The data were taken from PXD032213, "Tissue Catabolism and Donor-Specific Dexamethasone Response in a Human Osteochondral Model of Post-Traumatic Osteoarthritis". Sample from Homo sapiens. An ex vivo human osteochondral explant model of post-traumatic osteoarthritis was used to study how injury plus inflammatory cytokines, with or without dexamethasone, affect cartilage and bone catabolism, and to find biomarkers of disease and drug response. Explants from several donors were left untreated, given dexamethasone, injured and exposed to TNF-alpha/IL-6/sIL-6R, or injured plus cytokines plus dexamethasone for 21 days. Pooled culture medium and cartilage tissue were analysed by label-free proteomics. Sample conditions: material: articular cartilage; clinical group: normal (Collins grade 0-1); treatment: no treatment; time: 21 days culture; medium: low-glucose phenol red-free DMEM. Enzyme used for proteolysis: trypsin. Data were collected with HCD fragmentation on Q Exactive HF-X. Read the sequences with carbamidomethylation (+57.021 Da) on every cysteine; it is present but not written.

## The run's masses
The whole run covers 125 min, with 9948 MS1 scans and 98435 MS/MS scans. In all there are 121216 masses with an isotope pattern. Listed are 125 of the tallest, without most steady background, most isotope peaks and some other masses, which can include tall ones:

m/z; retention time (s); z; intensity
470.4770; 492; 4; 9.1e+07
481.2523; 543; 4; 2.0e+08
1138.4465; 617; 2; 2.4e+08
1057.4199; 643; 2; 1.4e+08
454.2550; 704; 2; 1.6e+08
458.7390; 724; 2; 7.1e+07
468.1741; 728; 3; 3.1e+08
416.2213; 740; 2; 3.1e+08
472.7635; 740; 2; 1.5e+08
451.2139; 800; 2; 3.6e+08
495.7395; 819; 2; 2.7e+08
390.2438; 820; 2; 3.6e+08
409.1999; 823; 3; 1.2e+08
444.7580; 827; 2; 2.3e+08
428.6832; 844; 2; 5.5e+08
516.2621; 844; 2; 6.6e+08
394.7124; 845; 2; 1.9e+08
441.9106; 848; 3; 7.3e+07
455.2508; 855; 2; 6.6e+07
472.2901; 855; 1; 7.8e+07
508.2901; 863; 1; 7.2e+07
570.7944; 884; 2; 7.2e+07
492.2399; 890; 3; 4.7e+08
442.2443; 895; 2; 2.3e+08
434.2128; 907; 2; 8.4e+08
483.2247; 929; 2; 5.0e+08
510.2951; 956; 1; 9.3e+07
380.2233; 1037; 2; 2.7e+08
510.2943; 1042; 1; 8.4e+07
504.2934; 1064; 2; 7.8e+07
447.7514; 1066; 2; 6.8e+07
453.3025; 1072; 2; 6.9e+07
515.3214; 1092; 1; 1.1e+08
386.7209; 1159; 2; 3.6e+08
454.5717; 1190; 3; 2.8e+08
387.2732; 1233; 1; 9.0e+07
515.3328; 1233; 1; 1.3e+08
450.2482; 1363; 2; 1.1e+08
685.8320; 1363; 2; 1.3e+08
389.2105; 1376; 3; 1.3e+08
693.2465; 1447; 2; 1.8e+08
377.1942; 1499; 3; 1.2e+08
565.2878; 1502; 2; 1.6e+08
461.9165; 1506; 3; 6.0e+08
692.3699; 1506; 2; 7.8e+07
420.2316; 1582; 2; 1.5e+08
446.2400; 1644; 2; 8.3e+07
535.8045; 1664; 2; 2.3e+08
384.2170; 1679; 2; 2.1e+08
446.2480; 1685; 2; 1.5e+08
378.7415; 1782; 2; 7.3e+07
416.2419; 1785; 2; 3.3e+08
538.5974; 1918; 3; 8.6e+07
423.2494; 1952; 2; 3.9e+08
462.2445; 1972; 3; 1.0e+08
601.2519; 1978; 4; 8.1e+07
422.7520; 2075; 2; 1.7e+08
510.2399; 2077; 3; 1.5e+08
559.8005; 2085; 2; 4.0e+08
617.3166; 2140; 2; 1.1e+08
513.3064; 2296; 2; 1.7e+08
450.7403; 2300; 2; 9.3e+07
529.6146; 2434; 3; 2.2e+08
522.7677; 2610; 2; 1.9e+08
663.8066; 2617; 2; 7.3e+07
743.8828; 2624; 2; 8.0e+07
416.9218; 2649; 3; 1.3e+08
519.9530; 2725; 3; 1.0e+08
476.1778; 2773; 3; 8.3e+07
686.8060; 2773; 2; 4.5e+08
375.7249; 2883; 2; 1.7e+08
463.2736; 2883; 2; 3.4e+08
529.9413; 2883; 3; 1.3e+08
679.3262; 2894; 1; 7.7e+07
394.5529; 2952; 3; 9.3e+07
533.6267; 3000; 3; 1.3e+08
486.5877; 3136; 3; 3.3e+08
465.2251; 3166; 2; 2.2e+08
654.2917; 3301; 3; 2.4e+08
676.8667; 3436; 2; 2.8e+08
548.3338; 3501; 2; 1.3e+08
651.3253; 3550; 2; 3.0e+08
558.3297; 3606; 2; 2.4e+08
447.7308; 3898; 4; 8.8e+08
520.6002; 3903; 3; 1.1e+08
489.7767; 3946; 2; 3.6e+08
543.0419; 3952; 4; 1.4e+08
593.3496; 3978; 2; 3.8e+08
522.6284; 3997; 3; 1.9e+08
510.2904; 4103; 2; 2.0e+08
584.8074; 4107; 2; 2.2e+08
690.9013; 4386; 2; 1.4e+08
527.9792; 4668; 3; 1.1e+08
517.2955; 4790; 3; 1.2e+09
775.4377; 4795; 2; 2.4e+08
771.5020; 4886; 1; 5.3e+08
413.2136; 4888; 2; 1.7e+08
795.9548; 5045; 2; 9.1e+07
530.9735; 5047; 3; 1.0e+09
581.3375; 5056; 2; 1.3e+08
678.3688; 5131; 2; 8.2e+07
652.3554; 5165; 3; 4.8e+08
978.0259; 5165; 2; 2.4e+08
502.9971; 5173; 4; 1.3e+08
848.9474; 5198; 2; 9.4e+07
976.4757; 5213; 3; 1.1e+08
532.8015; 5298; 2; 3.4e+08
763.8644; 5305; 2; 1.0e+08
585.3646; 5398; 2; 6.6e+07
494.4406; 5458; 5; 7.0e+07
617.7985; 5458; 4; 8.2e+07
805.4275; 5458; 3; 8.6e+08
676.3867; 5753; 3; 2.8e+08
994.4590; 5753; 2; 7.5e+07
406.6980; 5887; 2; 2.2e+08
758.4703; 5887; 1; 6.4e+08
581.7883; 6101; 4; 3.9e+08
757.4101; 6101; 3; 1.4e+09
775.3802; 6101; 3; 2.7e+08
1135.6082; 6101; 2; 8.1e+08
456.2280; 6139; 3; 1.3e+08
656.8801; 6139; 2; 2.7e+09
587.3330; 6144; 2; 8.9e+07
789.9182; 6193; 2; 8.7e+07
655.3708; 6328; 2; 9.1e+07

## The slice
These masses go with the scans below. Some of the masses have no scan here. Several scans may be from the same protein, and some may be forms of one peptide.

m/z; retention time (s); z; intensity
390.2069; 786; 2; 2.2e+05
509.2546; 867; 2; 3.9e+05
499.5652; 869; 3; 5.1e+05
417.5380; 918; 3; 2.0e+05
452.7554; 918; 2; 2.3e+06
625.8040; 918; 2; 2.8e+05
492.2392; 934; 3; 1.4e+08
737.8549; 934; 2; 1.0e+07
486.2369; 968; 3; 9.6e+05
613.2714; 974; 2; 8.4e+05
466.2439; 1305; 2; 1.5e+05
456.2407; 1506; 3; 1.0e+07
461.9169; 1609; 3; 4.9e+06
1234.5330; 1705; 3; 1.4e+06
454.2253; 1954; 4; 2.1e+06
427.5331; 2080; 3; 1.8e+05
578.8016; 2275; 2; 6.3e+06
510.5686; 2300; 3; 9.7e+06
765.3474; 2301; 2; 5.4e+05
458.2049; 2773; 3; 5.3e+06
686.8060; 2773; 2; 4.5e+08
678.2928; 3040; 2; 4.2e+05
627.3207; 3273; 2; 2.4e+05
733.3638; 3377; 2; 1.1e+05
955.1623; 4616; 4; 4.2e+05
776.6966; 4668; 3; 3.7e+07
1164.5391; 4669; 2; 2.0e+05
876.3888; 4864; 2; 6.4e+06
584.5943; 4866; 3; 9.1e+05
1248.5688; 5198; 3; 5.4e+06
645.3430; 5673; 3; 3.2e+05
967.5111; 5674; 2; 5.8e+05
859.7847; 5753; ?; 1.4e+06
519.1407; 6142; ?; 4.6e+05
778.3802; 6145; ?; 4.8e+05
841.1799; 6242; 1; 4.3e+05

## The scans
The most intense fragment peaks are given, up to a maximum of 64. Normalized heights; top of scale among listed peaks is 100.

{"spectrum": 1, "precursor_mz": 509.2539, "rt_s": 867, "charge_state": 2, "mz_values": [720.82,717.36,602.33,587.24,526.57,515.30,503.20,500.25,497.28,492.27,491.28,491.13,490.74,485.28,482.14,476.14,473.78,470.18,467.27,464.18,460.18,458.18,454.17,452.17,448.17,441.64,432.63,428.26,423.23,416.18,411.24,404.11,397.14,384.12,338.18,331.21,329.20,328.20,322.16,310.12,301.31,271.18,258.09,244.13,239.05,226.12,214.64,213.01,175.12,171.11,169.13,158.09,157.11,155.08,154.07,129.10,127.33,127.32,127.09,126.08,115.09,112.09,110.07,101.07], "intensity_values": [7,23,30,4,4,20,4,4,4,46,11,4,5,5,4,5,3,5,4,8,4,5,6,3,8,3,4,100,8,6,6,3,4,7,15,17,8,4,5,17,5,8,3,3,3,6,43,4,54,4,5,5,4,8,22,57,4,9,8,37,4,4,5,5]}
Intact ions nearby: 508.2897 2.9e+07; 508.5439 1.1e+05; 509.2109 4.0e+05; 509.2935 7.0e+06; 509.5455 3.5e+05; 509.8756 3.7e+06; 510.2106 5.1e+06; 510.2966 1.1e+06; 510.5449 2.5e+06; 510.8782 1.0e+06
Interpreted peaks: 175.12 y1+ +R, 331.21 y3+ +GV, 428.26 y4+ +P, 515.30 y5+ +S, 602.33 y6+ +S, 717.36 y7+ +D, 423.23 y8++ +K, 416.18 b4+, 157.11 y1-H2O+, 158.09 y1-NH3+, 411.24 y4-NH3+, 497.28 y5-H2O+, 500.25 prec-H2O++, 112.09 Imm-R-NH3
Candidate peptides:
1. GDKDSSPGVR, probability 99%
Source protein: Aggrecan core protein (ACAN, P16112)

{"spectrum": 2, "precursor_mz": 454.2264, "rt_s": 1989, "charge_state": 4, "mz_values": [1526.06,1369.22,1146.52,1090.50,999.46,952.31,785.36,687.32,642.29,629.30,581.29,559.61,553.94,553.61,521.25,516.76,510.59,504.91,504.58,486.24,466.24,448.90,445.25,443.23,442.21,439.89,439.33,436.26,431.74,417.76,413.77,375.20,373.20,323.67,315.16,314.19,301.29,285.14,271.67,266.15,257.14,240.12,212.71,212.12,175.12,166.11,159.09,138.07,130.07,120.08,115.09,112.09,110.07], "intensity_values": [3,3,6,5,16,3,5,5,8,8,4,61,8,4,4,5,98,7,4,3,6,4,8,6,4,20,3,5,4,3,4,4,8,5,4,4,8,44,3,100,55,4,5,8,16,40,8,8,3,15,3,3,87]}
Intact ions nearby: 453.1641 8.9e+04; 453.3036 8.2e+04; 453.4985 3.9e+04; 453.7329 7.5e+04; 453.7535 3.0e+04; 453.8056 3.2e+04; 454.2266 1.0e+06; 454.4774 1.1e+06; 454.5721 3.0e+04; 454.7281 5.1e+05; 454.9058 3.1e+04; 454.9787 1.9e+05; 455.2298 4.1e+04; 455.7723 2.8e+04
Interpreted peaks: 175.12 y1+ +R, 166.11 y2++ +R, 266.15 y4++ +AE, 323.67 y5++ +D, 373.20 y6++ +V, 466.24 y7++ +W, 516.76 y8++ +T, 581.29 y9++ +E, 439.89 y10+++ +R, 510.59 y12+++ +PD, 559.61 y13+++ +F, 285.14 b2+ +HF, 442.21 b7++, 642.29 b10++ +WVD, 314.19 y2-NH3+, 443.23 y3-NH3+, 629.30 y5-NH3+, 315.16 y5-NH3++, 257.14 a2+, 785.36 internal PDRETW, 110.07 Imm-H, 112.09 Imm-R-NH3, 120.08 Imm-F, 159.09 Imm-W
Candidate peptides:
1. HFPDRETWVDAERR, probability 99%
Source protein: Aggrecan core protein (ACAN, P16112)

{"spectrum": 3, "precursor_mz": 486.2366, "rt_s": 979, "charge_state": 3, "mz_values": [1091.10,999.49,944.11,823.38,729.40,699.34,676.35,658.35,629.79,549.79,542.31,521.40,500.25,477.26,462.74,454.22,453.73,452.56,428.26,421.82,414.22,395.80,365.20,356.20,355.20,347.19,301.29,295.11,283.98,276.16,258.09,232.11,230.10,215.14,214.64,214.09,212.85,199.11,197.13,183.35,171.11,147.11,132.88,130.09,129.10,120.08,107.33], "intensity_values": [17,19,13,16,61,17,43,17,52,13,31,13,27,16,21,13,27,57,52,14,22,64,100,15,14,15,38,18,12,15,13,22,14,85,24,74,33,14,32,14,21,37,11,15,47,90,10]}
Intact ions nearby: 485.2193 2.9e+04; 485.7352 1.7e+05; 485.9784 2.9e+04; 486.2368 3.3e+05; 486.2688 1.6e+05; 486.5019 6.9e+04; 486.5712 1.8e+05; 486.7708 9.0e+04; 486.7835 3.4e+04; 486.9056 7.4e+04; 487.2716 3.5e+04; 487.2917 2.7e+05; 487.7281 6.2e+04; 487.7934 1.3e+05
Interpreted peaks: 428.26 y4+, 214.64 y4++, 699.34 y7+ +D[Dehydrated]SS, 414.22 y8++ +K, 999.49 y10+ +GD, 500.25 y10++, 629.79 y12++ +CV, 452.56 y13+++ +P, 199.11 b2+ +TP, 171.11 a2+
Candidate peptides:
1. TPCVGDKD[Dehydrated]SSPGVR, probability 15%
2. TPCVGDKDS[Dehydrated]SPGVR, probability 10%
3. TPCVGDKDSS[Dehydrated]PGVR, probability 10%
4. something unlisted, probability 65%
The doubt is over which residue is modified.
Source protein: Aggrecan core protein (ACAN, P16112), if the peptide is right

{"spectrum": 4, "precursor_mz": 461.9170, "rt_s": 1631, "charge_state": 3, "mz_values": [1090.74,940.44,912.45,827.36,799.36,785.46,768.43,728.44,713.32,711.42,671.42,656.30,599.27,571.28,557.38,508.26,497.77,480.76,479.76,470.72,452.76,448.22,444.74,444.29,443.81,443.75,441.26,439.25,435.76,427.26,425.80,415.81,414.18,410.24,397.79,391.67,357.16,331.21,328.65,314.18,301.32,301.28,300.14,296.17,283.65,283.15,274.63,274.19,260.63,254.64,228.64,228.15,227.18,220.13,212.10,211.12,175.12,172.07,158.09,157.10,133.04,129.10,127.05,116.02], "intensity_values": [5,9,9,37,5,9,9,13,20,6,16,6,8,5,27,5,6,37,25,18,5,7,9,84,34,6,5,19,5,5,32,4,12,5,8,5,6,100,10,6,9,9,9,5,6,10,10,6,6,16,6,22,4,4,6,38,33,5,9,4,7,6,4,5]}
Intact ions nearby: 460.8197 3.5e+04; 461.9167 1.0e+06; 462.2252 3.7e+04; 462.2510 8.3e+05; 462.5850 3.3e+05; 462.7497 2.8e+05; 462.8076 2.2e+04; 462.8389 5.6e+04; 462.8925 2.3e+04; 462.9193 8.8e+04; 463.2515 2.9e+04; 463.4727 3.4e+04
Interpreted peaks: 175.12 y1+ +R, 274.19 y2+ +V, 331.21 y3+ +G, 444.29 y4+ +L, 557.38 y5+ +L, 671.42 y6+ +N, 728.44 y7+ +G, 785.46 y8+ +G, 228.15 b2+ +AR, 439.25 b4+ +PN, 220.13 b4++, 599.27 b5+ +C, 300.14 b5++, 656.30 b6+ +G, 328.65 b6++, 713.32 b7+ +G, 357.16 b7++, 827.36 b8+ +N, 414.18 b8++, 940.44 b9+ +L, 470.72 b9++, 158.09 y1-NH3+, 314.18 y3-NH3+, 711.42 y7-NH3+, 768.43 y8-NH3+, 211.12 b2-NH3+, 571.28 a5+, 912.45 a9+, 129.10 internal GV-CO, 157.10 internal GV, 172.07 internal GN, 212.10 internal PN, 227.18 internal LL, 133.04 Imm-C(cam)
Candidate peptides:
1. ARPNCGGNLLGVR, probability 99%
Source protein: Aggrecan core protein (ACAN, P16112)

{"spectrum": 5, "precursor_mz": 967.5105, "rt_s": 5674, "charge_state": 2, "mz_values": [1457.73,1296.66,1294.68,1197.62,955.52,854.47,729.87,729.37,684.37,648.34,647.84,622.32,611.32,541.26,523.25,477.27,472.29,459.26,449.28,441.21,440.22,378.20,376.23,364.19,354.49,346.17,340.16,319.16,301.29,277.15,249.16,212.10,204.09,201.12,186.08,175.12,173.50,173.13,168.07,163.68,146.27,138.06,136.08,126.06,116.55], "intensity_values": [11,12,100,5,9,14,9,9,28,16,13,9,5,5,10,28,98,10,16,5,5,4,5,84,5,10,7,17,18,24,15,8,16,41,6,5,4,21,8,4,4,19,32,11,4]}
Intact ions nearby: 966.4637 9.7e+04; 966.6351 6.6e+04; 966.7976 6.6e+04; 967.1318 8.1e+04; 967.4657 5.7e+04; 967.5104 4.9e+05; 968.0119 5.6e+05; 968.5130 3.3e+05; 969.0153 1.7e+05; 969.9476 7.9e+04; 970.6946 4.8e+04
Interpreted peaks: 175.12 y1+ +R, 472.29 y4+ +PLS, 684.37 y6+ +PD, 854.47 y8+ +GL, 955.52 y9+ +T, 1197.62 y11+ +NQ, 1294.68 y12+ +P, 647.84 y12++, 1457.73 y13+ +Y, 729.37 y13++, 201.12 b2+ +TV, 364.19 b3+ +Y, 477.27 b4+ +L, 346.17 b3-H2O+, 459.26 b4-H2O+, 622.32 b5-H2O+, 173.13 a2+, 449.28 a4+, 212.10 internal PN, 249.16 internal YL-CO, 277.15 internal YL, 340.16 internal PNQ, 376.23 internal VYL, 440.22 internal YLY, 441.21 internal PNQT, 611.32 internal PNQTGL, 136.08 Imm-Y, 648.34 y12++ isotope, 729.87 y13++ isotope
Candidate peptides:
1. TVYLYPNQTGLPDPLSR, probability 99%
Source protein: Aggrecan core protein (ACAN, P16112)

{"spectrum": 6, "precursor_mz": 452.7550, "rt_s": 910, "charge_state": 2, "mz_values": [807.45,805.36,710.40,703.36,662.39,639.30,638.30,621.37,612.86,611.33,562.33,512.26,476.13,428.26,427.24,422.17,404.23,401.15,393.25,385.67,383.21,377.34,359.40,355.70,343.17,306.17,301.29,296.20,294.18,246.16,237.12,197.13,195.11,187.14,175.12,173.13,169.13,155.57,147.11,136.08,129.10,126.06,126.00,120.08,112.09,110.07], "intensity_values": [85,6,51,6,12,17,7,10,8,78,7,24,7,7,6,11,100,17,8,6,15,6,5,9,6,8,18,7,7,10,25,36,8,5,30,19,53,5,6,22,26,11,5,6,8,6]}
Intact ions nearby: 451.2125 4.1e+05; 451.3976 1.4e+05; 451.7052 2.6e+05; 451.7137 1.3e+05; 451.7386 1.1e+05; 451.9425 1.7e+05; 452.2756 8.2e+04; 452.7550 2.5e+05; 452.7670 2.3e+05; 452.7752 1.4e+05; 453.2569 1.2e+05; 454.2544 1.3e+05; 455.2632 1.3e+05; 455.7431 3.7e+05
Interpreted peaks: 175.12 y1+ +R, 246.16 y2+ +A, 383.21 y3+ +H, 512.26 y4+ +E, 611.33 y5+ +V, 306.17 y5++, 710.40 y6+ +V, 355.70 y6++, 807.45 y7+ +P, 404.23 y7++, 195.11 b2+ +PP, 294.18 b3+ +V, 393.25 b4+ +V, 169.13 internal PV-CO, 197.13 internal PV, 296.20 internal PVV, 110.07 Imm-H, 112.09 Imm-R-NH3
Candidate peptides:
1. PPVVEHAR, probability 99%
Source protein: Aggrecan core protein (ACAN, P16112)

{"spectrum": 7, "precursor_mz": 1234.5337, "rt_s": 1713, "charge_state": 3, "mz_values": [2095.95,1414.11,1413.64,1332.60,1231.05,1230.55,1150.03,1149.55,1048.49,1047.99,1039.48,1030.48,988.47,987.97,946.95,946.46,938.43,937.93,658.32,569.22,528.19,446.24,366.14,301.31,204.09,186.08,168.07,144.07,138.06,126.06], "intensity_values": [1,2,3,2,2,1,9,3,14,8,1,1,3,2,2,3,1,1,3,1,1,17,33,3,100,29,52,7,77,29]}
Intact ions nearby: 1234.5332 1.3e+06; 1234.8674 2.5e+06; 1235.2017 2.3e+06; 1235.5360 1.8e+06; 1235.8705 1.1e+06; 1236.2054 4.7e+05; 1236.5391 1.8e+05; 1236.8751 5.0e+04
Interpreted peaks: -
Candidate peptides: no peptide assigned

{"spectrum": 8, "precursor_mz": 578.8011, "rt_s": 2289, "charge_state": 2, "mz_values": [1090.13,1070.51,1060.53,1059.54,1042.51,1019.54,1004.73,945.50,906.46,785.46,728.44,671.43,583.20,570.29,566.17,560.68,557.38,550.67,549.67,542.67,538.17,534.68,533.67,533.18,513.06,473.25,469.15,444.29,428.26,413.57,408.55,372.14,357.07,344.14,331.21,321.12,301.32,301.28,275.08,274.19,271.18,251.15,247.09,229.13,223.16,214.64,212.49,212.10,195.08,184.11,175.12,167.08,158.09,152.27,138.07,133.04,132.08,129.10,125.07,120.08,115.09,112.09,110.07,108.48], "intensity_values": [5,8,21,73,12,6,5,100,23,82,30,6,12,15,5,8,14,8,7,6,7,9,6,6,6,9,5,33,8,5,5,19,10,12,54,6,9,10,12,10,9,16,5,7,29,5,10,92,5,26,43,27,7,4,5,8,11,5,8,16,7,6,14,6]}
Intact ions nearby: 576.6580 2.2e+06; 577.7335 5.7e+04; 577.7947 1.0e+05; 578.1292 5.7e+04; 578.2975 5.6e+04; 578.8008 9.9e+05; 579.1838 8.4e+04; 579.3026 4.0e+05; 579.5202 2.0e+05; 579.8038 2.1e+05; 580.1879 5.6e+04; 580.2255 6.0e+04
Compared with scan 4, the neutral mass is about 227.14 Da lighter. Shared peaks include scan 4's y1+, y2+, y3+, y4+, y5+, y6+, y7+ and y8+. Shifted by that mass: scan 4's b4+ to 212.10 (b2+ here), b5+ to 372.14 (b3+ here).
Interpreted peaks: 175.12 y1+ +R, 274.19 y2+ +V, 331.21 y3+ +G, 444.29 y4+ +L, 557.38 y5+ +L, 671.43 y6+ +N, 728.44 y7+ +G, 785.46 y8+ +G, 945.50 y9+ +C, 473.25 y9++, 1059.54 y10+ +N, 212.10 b2+ +PN, 372.14 b3+ +C, 158.09 y1-NH3+, 1042.51 y10-NH3+, 195.08 b2-NH3+, 469.15 b5-NH3+, 583.20 b6-NH3+, 184.11 a2+, 344.14 a3+, 570.29 prec-NH3++, 247.09 internal NC-CO, 275.08 internal NC, 112.09 Imm-R-NH3, 133.04 Imm-C(cam)
Candidate peptides:
1. PNCGGNLLGVR, probability 99%
Source protein: Aggrecan core protein (ACAN, P16112)

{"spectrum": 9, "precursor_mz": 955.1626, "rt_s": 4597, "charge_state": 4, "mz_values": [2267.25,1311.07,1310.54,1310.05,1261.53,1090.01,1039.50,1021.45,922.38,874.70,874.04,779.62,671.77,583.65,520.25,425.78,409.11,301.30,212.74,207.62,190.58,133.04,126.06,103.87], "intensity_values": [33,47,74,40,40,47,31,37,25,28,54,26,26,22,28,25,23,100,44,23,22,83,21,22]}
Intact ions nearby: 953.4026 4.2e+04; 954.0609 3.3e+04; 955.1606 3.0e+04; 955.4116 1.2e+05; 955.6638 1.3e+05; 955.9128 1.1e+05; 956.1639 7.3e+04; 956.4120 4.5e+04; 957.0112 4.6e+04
Interpreted peaks: 922.38 y7+, 1021.45 y8+ +V, 1261.53 y21++, 1310.05 y22++ +P, 1039.50 b9+, 520.25 b9++, 133.04 Imm-C(cam), 1310.54 y22++ isotope
Candidate peptides:
1. ETEGHVICLCPPGYTGEHCNIDQEVCEEGWNK, probability 60%
2. something unlisted, probability 40%
Source protein: Aggrecan core protein (ACAN, P16112), if the peptide is right

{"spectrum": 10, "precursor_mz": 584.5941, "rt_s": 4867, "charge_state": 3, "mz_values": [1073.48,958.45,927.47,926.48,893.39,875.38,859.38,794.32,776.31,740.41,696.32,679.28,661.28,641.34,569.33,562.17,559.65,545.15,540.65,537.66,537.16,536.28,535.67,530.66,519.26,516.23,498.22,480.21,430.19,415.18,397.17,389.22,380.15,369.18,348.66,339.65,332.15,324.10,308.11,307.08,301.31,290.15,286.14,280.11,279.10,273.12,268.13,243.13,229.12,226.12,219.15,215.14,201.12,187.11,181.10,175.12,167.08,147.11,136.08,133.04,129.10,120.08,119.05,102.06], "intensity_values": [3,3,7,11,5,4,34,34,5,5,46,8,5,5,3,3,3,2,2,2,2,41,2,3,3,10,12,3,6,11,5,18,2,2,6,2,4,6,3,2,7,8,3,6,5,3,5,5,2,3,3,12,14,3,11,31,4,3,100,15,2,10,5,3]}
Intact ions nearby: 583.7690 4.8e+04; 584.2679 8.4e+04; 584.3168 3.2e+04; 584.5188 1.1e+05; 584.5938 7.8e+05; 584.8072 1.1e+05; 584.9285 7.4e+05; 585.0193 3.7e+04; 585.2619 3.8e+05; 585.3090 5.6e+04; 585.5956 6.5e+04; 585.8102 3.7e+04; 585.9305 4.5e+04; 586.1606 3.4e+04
Interpreted peaks: 175.12 y1+ +R, 290.15 y2+ +D, 389.22 y3+ +V, 536.28 y4+ +F, 696.32 y5+ +C, 348.66 y5++, 859.38 y6+ +Y, 430.19 y6++, 958.45 y7+ +V, 1073.48 y8+ +D, 286.14 b3+ +PST, 415.18 b4+ +E, 516.23 b5+ +T, 794.32 b7+ +YD, 893.39 b8+ +V, 273.12 y2-NH3+, 519.26 y4-NH3+, 339.65 y5-H2O++, 167.08 b2-H2O+, 268.13 b3-H2O+, 397.17 b4-H2O+, 498.22 b5-H2O+, 661.28 b6-H2O+, 776.31 b7-H2O+, 875.38 b8-H2O+, 279.10 internal YD, 280.11 internal CF-CO, 308.11 internal CF, 324.10 internal YC, 102.06 Imm-E, 120.08 Imm-F, 133.04 Imm-C(cam), 136.08 Imm-Y
Candidate peptides:
1. PSTETYDVYCFVDR, probability 99%
Source protein: Aggrecan core protein (ACAN, P16112)

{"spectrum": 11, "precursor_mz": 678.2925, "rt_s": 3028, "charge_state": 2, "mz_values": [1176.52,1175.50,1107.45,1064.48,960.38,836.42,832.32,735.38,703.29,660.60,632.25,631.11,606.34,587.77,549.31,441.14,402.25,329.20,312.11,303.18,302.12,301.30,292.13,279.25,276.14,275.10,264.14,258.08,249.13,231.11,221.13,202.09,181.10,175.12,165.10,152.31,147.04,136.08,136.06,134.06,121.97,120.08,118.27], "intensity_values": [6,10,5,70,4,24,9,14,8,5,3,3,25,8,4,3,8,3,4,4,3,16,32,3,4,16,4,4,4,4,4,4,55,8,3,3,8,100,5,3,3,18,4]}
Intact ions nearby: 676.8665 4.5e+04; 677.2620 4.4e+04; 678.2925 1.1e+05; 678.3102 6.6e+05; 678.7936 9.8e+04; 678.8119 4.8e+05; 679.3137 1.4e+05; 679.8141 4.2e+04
Interpreted peaks: 175.12 y1+ +R, 632.25 y5+, 703.29 y6+ +A, 832.32 y7+ +E, 960.38 y8+ +Q, 1107.45 y9+ +F, 249.13 b2+ +FT, 231.11 b2-H2O+, 221.13 a2+, 120.08 Imm-F
Candidate peptides:
1. FTFQEAAN[Ammonia-loss]ECR, probability 40%
2. something unlisted, probability 60%
Source protein: Aggrecan core protein (ACAN, P16112), if the peptide is right

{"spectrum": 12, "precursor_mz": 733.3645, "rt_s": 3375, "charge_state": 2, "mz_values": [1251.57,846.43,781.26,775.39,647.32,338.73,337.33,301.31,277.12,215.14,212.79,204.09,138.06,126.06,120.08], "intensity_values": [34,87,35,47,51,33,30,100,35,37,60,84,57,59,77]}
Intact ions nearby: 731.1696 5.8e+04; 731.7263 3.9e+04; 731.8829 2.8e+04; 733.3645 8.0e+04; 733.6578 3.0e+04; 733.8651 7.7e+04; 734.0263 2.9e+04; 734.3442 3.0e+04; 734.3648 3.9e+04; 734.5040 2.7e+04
Interpreted peaks: 647.32 y5+, 775.39 y6+ +Q, 846.43 y7+ +A, 1251.57 y10+ +FEE, 215.14 b2+ +LT, 277.12 internal FE, 120.08 Imm-F
Candidate peptides:
1. LTFEEAQQACLR, probability 90%
Source protein: Aggrecan core protein (ACAN, P16112)

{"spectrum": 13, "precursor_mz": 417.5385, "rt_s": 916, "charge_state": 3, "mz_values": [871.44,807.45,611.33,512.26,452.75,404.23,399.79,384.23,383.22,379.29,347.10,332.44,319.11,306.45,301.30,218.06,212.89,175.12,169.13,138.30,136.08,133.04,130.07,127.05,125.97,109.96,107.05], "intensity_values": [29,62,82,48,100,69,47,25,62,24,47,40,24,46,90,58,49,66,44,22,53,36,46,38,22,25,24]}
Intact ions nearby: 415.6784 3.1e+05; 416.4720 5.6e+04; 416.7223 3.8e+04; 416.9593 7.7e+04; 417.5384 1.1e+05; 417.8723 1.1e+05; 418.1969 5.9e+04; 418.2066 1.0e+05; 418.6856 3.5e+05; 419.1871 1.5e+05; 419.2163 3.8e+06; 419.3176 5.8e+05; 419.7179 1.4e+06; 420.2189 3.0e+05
Compared with scan 6, the neutral mass is about 346.10 Da heavier. The two peak together, so the shorter may have broken off the longer in the ion source. The peaks in common include scan 6's y1+, y3+, y4+, y5+, y7+ and y7++.
Interpreted peaks: 175.12 y1+ +R, 383.22 y3+ +HA, 512.26 y4+ +E, 611.33 y5+ +V, 807.45 y7+ +PV, 404.23 y7++, 452.75 y8++ +P, 218.06 b2+ +CG, 347.10 b3+ +E, 133.04 a1+, 319.11 a3+
Candidate peptides:
1. CGEPPVVEHAR, probability 99%
Source protein: Aggrecan core protein (ACAN, P16112)

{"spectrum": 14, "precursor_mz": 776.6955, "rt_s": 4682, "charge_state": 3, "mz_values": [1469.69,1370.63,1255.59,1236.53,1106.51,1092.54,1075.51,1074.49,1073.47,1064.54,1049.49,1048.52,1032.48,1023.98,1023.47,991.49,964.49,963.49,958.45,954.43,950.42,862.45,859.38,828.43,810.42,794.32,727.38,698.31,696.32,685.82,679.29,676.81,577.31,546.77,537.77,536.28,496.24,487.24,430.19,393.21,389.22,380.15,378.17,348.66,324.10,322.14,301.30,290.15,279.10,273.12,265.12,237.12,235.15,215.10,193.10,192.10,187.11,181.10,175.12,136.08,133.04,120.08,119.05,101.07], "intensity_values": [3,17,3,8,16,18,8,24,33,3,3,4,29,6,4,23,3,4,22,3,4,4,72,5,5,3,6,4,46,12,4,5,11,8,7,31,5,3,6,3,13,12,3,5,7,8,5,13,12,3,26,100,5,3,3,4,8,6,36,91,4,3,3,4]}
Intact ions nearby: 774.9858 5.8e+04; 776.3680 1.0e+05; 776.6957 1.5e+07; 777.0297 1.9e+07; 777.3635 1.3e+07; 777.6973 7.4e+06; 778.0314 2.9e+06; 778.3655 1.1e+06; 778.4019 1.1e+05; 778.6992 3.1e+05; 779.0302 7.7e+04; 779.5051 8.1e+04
Compared with scan 10, the neutral mass is about 576.30 Da heavier. Recurring here: that scan's y3+, y4+, y5+, y5++, y6+, y6++, y7+ and y8+. Shifted by that mass: that scan's b3+ to 862.45 (b8+ here), b4+ to 991.49 (b9+ here), b5+ to 1092.54 (b10+ here), b7+ to 1370.63 (b12+ here), b8+ to 1469.69 (b13+ here).
Interpreted peaks: 175.12 y1+ +R, 290.15 y2+ +D, 389.22 y3+ +V, 536.28 y4+ +F, 696.32 y5+ +C, 348.66 y5++, 859.38 y6+ +Y, 430.19 y6++, 958.45 y7+ +V, 1073.47 y8+ +D, 1236.53 y9+ +Y, 954.43 y15++, 1032.48 y17++ +GV, 265.12 b2+ +TY, 322.14 b3+ +G, 577.31 b5+ +VR, 862.45 b8+ +PST, 991.49 b9+ +E, 496.24 b9++, 1092.54 b10+ +T, 546.77 b10++, 1255.59 b11+ +Y, 1370.63 b12+ +D, 685.82 b12++, 1469.69 b13+ +V, 273.12 y2-NH3+, 679.29 y5-NH3+, 1023.47 y17-H2O++, 487.24 b9-H2O++, 1075.51 b10-NH3+, 537.77 b10-H2O++, 676.81 b12-H2O++, 237.12 a2+, 963.49 a9+, 1064.54 a10+, 187.11 internal DV-CO, 215.10 internal DV, 279.10 internal YD, 324.10 internal YC, 378.17 internal YDV, 380.15 internal TYD, 120.08 Imm-F, 133.04 Imm-C(cam), 136.08 Imm-Y, 1023.98 y17-H2O++ isotope
Candidate peptides:
1. TYGVRPSTETYDVYCFVDR, probability 99%
Source protein: Aggrecan core protein (ACAN, P16112)

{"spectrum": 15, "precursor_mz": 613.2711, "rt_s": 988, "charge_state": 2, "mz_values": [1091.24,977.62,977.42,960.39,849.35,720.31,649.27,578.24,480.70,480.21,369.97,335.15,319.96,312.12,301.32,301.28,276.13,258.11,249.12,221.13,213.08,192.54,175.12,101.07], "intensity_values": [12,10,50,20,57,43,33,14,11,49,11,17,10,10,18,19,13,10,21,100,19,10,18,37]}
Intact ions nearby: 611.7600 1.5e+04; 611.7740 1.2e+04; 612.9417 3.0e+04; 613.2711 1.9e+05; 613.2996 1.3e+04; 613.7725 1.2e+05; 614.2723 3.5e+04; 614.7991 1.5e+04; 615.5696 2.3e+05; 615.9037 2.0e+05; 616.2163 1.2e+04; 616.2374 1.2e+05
Interpreted peaks: 175.12 y1+ +R, 335.15 y2+ +C, 578.24 y4+ +NE, 649.27 y5+ +A, 720.31 y6+ +A, 849.35 y7+ +E, 977.42 y8+ +Q, 249.12 b2+ +TF, 960.39 y8-NH3+, 480.21 y8-H2O++, 480.70 y8-NH3++, 221.13 a2+, 258.11 internal QE, 276.13 internal FQ, 101.07 Imm-Q
Candidate peptides:
1. TFQEAANECR, probability 99%
Source protein: Aggrecan core protein (ACAN, P16112)

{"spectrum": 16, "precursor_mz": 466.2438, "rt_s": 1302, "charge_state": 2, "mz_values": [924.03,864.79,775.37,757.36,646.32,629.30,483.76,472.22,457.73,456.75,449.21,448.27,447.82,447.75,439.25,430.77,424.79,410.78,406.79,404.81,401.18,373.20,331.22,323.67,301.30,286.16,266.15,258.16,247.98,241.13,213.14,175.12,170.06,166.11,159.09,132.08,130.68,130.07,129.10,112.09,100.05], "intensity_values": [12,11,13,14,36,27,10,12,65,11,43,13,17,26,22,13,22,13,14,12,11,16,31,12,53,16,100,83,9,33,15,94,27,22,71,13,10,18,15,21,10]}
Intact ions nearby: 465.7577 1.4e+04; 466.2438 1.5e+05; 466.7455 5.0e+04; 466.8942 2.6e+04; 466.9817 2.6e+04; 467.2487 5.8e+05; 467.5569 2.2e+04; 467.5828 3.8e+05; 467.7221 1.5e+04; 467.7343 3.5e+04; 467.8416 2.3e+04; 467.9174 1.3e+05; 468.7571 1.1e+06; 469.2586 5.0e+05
Relative to scan 2, this peptide measures about 882.40 Da lighter. Shared peaks include that scan's y1+, y4++, y5++ and y6++.
Interpreted peaks: 175.12 y1+ +R, 331.22 y2+ +R, 266.15 y4++ +AE, 646.32 y5+ +D, 323.67 y5++, 373.20 y6++ +V, 286.16 b2+ +WV, 401.18 b3+ +D, 472.22 b4+ +A, 757.36 b6+ +ER, 629.30 y5-NH3+, 258.16 a2+, 457.73 prec-NH3++, 112.09 Imm-R-NH3, 159.09 Imm-W
Candidate peptides:
1. WVDAERR, probability 99%
Source protein: Aggrecan core protein (ACAN, P16112)

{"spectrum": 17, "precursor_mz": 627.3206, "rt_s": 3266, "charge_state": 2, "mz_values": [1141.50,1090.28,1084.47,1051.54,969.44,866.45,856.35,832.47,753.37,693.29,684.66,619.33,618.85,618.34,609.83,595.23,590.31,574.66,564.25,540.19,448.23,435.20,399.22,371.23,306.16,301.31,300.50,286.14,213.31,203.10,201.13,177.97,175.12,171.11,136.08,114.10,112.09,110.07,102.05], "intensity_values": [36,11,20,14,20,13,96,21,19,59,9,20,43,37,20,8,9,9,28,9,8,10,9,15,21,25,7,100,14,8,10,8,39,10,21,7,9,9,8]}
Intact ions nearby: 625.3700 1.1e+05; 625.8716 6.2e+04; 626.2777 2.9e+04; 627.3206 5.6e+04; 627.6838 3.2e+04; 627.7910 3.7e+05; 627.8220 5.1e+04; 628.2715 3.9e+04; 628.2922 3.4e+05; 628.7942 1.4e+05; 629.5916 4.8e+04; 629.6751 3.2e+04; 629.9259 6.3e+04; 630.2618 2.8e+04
Interpreted peaks: 175.12 y1+ +R, 448.23 y3+ +WS, 590.31 y5+ +AA, 753.37 y6+ +Y, 866.45 y7+ +L, 1051.54 y9+ +GQ, 203.10 b2+ +TT, 112.09 Imm-R-NH3, 136.08 Imm-Y
Candidate peptides:
1. TTGQLYAAWSR, probability 99%
Source protein: Aggrecan core protein (ACAN, P16112)

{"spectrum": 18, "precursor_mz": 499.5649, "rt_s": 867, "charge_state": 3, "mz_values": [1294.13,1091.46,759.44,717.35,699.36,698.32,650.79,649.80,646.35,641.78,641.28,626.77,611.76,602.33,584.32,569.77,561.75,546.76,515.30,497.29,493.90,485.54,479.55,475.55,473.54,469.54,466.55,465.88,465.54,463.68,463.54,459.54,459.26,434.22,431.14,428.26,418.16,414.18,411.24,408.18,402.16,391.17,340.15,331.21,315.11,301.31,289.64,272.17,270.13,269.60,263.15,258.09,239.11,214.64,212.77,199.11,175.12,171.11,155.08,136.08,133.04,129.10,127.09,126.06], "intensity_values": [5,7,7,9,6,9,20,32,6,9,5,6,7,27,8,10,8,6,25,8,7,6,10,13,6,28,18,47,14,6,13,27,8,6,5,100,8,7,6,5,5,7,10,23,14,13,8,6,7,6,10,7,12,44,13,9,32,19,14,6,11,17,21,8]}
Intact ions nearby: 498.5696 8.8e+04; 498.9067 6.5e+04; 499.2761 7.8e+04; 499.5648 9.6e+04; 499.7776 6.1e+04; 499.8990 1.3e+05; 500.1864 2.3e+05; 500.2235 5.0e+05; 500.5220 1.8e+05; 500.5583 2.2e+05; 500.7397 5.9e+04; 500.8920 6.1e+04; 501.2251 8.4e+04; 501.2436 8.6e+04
Compared with scan 1, this peptide measures about 479.18 Da heavier. The two peak together, so the shorter may have broken off the longer in the ion source. Recurring here: that scan's y1+, y3+, y4+, y5+, y6+ and y7+.
Interpreted peaks: 175.12 y1+ +R, 331.21 y3+ +GV, 428.26 y4+ +P, 214.64 y4++, 515.30 y5+ +S, 602.33 y6+ +S, 717.35 y7+ +D, 569.77 y11++, 649.80 y12++ +C, 698.32 y13++ +P, 465.88 y13+++, 199.11 b2+ +TP, 411.24 y4-NH3+, 497.29 y5-H2O+, 584.32 y6-H2O+, 641.28 y12-NH3++, 171.11 a2+, 127.09 internal PG-CO, 155.08 internal PG, 258.09 internal PC, 414.18 internal PCVG, 133.04 Imm-C(cam)
Candidate peptides:
1. TPCVGDKDSSPGVR with a sodium ion in place of a proton (+21.982 Da); the site is not settled, probability 90%
Source protein: Aggrecan core protein (ACAN, P16112)

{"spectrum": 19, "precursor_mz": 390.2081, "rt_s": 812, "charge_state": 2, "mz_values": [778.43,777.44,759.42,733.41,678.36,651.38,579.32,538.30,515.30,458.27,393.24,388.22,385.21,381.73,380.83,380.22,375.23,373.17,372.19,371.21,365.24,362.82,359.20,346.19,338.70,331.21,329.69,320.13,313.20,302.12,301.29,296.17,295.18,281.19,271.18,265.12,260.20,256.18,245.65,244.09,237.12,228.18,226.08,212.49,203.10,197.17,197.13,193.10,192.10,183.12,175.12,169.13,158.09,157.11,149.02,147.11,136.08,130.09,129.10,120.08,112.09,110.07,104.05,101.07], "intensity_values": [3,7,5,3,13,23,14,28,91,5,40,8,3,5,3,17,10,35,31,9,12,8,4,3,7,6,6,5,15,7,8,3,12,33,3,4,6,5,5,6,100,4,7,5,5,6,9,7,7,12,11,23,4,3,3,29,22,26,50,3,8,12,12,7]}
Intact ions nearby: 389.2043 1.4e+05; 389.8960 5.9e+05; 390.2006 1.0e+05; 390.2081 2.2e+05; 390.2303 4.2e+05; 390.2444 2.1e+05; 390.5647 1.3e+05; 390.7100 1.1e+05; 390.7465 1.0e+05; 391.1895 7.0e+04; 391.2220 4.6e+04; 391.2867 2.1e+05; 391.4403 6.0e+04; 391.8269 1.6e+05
Interpreted peaks: 203.10 y2+ +PS, 359.20 y3+ +R, 458.27 y4+ +V, 515.30 y5+ +G, 678.36 y6+ +Y, 265.12 b2+ +TY, 237.12 a2+, 313.20 internal GVR, 112.09 Imm-R-NH3, 136.08 Imm-Y
Candidate peptides:
1. TYGVRPS, probability 95%
Source protein: Aggrecan core protein (ACAN, P16112)

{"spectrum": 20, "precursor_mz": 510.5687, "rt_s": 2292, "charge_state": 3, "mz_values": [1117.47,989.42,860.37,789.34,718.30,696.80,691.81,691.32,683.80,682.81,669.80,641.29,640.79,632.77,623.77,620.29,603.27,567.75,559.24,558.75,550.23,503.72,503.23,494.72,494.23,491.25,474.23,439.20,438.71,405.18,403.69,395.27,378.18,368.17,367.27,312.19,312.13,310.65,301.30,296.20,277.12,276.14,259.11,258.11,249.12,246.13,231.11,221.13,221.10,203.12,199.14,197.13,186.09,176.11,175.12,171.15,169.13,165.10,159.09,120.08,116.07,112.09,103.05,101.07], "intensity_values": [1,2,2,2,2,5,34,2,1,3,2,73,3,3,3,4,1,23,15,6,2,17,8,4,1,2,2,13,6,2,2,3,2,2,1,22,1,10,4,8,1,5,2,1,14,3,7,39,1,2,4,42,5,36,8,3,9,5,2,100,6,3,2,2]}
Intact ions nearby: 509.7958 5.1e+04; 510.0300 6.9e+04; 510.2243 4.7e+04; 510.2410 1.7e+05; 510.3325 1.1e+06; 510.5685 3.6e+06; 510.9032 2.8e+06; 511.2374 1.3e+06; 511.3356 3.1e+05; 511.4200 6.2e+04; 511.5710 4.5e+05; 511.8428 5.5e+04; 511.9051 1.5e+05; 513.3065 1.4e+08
Interpreted peaks: 175.12 y1+ +R, 491.25 y3+ +CR, 246.13 y3++, 620.29 y4+ +E, 310.65 y4++, 368.17 y5++ +N[Deamidated], 403.69 y6++ +A, 439.20 y7++ +A, 503.72 y8++ +E, 567.75 y9++ +Q, 641.29 y10++ +F, 691.81 y11++ +T, 249.12 b2+ +FT, 474.23 y3-NH3+, 603.27 y4-NH3+, 718.30 y5-NH3+, 789.34 y6-NH3+, 860.37 y7-NH3+, 989.42 y8-NH3+, 494.72 y8-H2O++, 1117.47 y9-NH3+, 558.75 y9-H2O++, 559.24 y9-NH3++, 632.77 y10-NH3++, 682.81 y11-H2O++, 231.11 b2-H2O+, 378.18 b3-H2O+, 221.13 a2+, 258.11 internal QE, 276.14 internal FQ, 405.18 internal FQE, 101.07 Imm-Q, 112.09 Imm-R-NH3, 120.08 Imm-F
Candidate peptides:
1. FTFQEAAN[Deamidated]ECRR, probability 99%
Source protein: Aggrecan core protein (ACAN, P16112)

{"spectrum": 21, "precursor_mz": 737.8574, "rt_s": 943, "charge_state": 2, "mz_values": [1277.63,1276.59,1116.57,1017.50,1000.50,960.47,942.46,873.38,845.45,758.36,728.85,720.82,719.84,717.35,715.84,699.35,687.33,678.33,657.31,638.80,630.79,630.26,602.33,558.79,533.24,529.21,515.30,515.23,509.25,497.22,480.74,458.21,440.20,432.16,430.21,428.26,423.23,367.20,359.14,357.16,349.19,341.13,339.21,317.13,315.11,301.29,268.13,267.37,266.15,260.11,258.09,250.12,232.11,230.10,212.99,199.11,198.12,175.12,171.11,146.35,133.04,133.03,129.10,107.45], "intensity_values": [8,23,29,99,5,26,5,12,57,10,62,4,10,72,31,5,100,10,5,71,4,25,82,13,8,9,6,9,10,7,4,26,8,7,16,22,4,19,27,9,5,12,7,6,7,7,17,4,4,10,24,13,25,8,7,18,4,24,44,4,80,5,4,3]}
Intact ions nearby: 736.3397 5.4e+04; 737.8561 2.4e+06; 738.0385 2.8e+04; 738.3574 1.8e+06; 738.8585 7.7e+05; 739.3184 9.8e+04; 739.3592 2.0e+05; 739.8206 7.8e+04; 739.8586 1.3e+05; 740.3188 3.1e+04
Compared with scan 18, the neutral mass is about 21.97 Da lighter. Recurring here: scan 18's b2+, y1+, y4+, y5+, y6+ and y7+. Shifted by that mass, divided by the ion's charge: that scan's y11++ to 558.79, y12++ to 638.80, y13++ to 687.33.
Interpreted peaks: 175.12 y1+ +R, 428.26 y4+ +PGV, 515.30 y5+ +S, 602.33 y6+ +S, 717.35 y7+ +D, 845.45 y8+ +K, 423.23 y8++, 960.47 y9+ +D, 480.74 y9++, 1017.50 y10+ +G, 509.25 y10++, 1116.57 y11+ +V, 558.79 y11++, 1276.59 y12+ +C, 638.80 y12++, 687.33 y13++ +P, 199.11 b2+ +TP, 359.14 b3+ +C, 458.21 b4+ +V, 515.23 b5+ +G, 630.26 b6+ +D, 758.36 b7+ +K, 873.38 b8+ +D, 699.35 y7-H2O+, 942.46 y9-H2O+, 678.33 y13-H2O++, 341.13 b3-H2O+, 440.20 b4-H2O+, 497.22 b5-H2O+, 171.11 a2+, 430.21 a4+, 728.85 prec-H2O++, 230.10 internal PC-CO, 232.11 internal CV-CO, 258.09 internal PC, 260.11 internal CV, 317.13 internal CVG, 357.16 internal PCV, 432.16 internal CVGD, 529.21 internal PCVGD, 657.31 internal PCVGDK, 133.04 Imm-C(cam)
Candidate peptides:
1. TPCVGDKDSSPGVR, probability 99%
Source protein: Aggrecan core protein (ACAN, P16112)

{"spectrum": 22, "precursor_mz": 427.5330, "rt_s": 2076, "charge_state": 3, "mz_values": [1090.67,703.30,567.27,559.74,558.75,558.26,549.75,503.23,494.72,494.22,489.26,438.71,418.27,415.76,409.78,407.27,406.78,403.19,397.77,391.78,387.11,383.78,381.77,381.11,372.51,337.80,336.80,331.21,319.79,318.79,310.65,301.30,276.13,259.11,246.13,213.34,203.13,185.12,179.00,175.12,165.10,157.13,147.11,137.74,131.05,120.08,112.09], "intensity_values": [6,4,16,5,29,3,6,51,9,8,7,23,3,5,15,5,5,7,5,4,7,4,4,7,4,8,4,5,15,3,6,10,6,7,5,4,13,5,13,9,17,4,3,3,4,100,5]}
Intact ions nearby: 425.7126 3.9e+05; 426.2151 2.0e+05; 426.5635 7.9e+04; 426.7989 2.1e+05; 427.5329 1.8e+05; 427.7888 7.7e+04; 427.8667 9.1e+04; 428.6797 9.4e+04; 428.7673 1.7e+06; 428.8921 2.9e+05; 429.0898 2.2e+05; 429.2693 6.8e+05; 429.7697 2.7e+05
Against scan 20, this peptide measures about 249.11 Da lighter. Recurring here: scan 20's y1+, y3++ and y4++. Shifted by that mass, divided by the ion's charge: that scan's y11++ to 567.27 (y9++ here).
Interpreted peaks: 175.12 y1+ +R, 246.13 y3++ +CR, 310.65 y4++ +E, 403.19 y6++ +AN, 438.71 y7++ +A, 503.23 y8++ +E, 567.27 y9++ +Q, 276.13 b2+ +FQ, 494.22 y8-H2O++, 494.72 y8-NH3++, 558.26 y9-H2O++, 558.75 y9-NH3++, 259.11 b2-NH3+, 112.09 Imm-R-NH3, 120.08 Imm-F
Candidate peptides:
1. FQEAANECRR, probability 99%
Source protein: Aggrecan core protein (ACAN, P16112)

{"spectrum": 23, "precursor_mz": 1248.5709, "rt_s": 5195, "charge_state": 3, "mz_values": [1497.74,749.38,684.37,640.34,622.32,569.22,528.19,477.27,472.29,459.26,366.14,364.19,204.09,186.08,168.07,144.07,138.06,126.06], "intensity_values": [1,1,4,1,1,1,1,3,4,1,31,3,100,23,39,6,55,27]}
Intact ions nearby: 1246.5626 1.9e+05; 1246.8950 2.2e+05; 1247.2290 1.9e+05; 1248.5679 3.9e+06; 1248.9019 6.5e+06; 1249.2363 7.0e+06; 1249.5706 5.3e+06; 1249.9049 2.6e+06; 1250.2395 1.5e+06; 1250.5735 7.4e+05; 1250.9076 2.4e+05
Interpreted peaks: -
Candidate peptides: no confident match

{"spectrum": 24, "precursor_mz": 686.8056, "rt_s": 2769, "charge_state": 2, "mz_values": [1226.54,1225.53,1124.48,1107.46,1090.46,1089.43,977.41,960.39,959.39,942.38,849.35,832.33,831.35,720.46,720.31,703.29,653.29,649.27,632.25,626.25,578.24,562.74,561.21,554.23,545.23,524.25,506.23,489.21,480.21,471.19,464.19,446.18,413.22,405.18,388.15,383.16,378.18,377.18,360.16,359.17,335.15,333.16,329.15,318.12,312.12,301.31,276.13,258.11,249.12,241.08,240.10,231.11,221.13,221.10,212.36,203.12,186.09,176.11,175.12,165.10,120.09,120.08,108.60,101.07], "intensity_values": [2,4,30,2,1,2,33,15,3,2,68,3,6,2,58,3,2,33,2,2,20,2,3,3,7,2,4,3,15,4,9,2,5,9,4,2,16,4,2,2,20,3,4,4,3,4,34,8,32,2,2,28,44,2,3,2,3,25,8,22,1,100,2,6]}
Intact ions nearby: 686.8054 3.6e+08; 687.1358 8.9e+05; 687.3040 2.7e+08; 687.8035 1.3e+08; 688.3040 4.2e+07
Relative to scan 15, this peptide measures about 147.07 Da heavier. The peaks in common include scan 15's y1+, y2+, y4+, y5+, y6+, y7+ and y8+.
Interpreted peaks: 175.12 y1+ +R, 335.15 y2+ +C, 464.19 y3+ +E, 578.24 y4+ +N, 649.27 y5+ +A, 720.31 y6+ +A, 849.35 y7+ +E, 977.41 y8+ +Q, 489.21 y8++, 1124.48 y9+ +F, 562.74 y9++, 1225.53 y10+ +T, 249.12 b2+ +FT, 524.25 b4+ +FQ, 653.29 b5+ +E, 318.12 y2-NH3+, 446.18 y3-H2O+, 561.21 y4-NH3+, 632.25 y5-NH3+, 703.29 y6-NH3+, 831.35 y7-H2O+, 832.33 y7-NH3+, 959.39 y8-H2O+, 960.39 y8-NH3+, 480.21 y8-H2O++, 1107.46 y9-NH3+, 554.23 y9-NH3++, 231.11 b2-H2O+, 378.18 b3-H2O+, 221.13 a2+, 240.10 internal QE-H2O, 258.11 internal QE, 276.13 internal FQ, 329.15 internal QEA, 359.17 internal TFQ-H2O, 377.18 internal TFQ, 405.18 internal FQE, 101.07 Imm-Q, 120.08 Imm-F
Candidate peptides:
1. FTFQEAANECR, probability 99%
Source protein: Aggrecan core protein (ACAN, P16112)

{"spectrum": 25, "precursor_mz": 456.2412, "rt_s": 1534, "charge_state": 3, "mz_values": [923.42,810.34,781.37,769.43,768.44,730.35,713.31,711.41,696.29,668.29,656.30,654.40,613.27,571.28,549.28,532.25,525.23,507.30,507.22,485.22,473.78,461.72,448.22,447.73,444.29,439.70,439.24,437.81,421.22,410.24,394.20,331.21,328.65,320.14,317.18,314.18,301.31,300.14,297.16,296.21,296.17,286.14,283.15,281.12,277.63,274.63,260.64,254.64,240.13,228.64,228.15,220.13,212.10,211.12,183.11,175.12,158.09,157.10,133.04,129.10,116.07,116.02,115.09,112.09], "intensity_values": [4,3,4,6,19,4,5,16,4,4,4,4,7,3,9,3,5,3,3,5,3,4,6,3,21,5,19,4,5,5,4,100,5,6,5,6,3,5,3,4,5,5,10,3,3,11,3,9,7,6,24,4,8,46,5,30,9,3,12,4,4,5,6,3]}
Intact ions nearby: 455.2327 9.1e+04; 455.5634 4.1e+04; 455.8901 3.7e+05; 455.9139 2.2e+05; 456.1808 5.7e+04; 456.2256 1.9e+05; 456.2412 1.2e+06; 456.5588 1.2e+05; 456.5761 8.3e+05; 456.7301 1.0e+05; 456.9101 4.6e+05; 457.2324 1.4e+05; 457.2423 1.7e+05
Relative to scan 4, the neutral mass is about 17.03 Da lighter. The peaks in common include that scan's b4++, b5++, b6+, b6++, b7+, y1+, y3+ and y4+. Moved by the same mass: that scan's b8+ to 810.34, b9+ to 923.42, y6+ to 654.40, y7+ to 711.41, y8+ to 768.44.
Interpreted peaks: 175.12 y1+ +R, 331.21 y3+ +GV, 444.29 y4+ +L, 654.40 y6+ +N[Ammonia-loss]L, 711.41 y7+ +G, 768.44 y8+ +G, 228.15 b2+ +AR, 439.24 b4+ +PN, 220.13 b4++, 300.14 b5++ +C, 656.30 b6+ +G, 328.65 b6++, 713.31 b7+ +G, 810.34 b8+ +N[Ammonia-loss], 923.42 b9+ +L, 158.09 y1-NH3+, 314.18 y3-NH3+, 211.12 b2-NH3+, 320.14 b6-NH3++, 696.29 b7-NH3+, 129.10 internal GV-CO, 157.10 internal GV, 212.10 internal PN, 112.09 Imm-R-NH3, 133.04 Imm-C(cam)
Candidate peptides:
1. ARPNCGGN[Ammonia-loss]LLGVR, probability 75%
2. something unlisted, probability 25%
Source protein: Aggrecan core protein (ACAN, P16112), if the peptide is right

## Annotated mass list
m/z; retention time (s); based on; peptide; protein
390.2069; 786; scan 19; TYGVRPS; ACAN
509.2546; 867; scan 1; GDKDSSPGVR; ACAN
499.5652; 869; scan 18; TPCVGDKDSSPGVR and a sodium ion in place of a proton (+21.982 Da), position not fixed by the fragments; ACAN
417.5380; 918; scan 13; CGEPPVVEHAR; ACAN
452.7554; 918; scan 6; PPVVEHAR; ACAN
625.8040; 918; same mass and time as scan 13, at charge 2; CGEPPVVEHAR; ACAN
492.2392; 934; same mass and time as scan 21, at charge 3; TPCVGDKDSSPGVR; ACAN
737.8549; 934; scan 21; TPCVGDKDSSPGVR; ACAN
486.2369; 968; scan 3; TPCVGDKD[Dehydrated]SSPGVR (only a guess); ACAN, if the peptide is right
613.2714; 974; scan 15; TFQEAANECR; ACAN
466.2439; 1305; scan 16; WVDAERR; ACAN
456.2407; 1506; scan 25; ARPNCGGN[Ammonia-loss]LLGVR (uncertain); ACAN, if the peptide is right
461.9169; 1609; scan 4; ARPNCGGNLLGVR; ACAN
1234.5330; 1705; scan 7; unknown; -
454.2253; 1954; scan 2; HFPDRETWVDAERR; ACAN
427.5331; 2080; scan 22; FQEAANECRR; ACAN
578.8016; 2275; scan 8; PNCGGNLLGVR; ACAN
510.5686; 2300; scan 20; FTFQEAAN[Deamidated]ECRR; ACAN
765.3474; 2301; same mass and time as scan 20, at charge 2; FTFQEAAN[Deamidated]ECRR; ACAN
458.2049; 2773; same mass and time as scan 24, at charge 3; FTFQEAANECR; ACAN
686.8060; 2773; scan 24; FTFQEAANECR; ACAN
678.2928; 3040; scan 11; FTFQEAAN[Ammonia-loss]ECR (only a guess); ACAN, if the peptide is right
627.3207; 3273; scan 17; TTGQLYAAWSR; ACAN
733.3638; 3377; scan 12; LTFEEAQQACLR; ACAN
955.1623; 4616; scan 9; ETEGHVICLCPPGYTGEHCNIDQEVCEEGWNK (uncertain); ACAN, if the peptide is right
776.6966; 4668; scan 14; TYGVRPSTETYDVYCFVDR; ACAN
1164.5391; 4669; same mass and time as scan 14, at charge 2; TYGVRPSTETYDVYCFVDR; ACAN
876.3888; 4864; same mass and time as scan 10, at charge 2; PSTETYDVYCFVDR; ACAN
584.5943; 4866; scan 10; PSTETYDVYCFVDR; ACAN
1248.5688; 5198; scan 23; unknown; -
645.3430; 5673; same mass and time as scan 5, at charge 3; TVYLYPNQTGLPDPLSR; ACAN
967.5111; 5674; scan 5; TVYLYPNQTGLPDPLSR; ACAN
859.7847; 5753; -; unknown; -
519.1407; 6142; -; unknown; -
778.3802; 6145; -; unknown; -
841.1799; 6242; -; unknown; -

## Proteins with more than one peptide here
- Scans 1, 2, 4, 5, 6, 8, 10, 12, 13, 14, 15, 16, 17, 18, 19, 20, 21, 22 and 24: 18 peptides of Aggrecan core protein (ACAN, P16112). These scans cover residues 264-275, 314-326, 491-502, 543-575, 607-617, 652-668, 2334-2347 and 2447-2457 of its 2530 residues. Scans 3, 9, 11 and 25 may belong here too.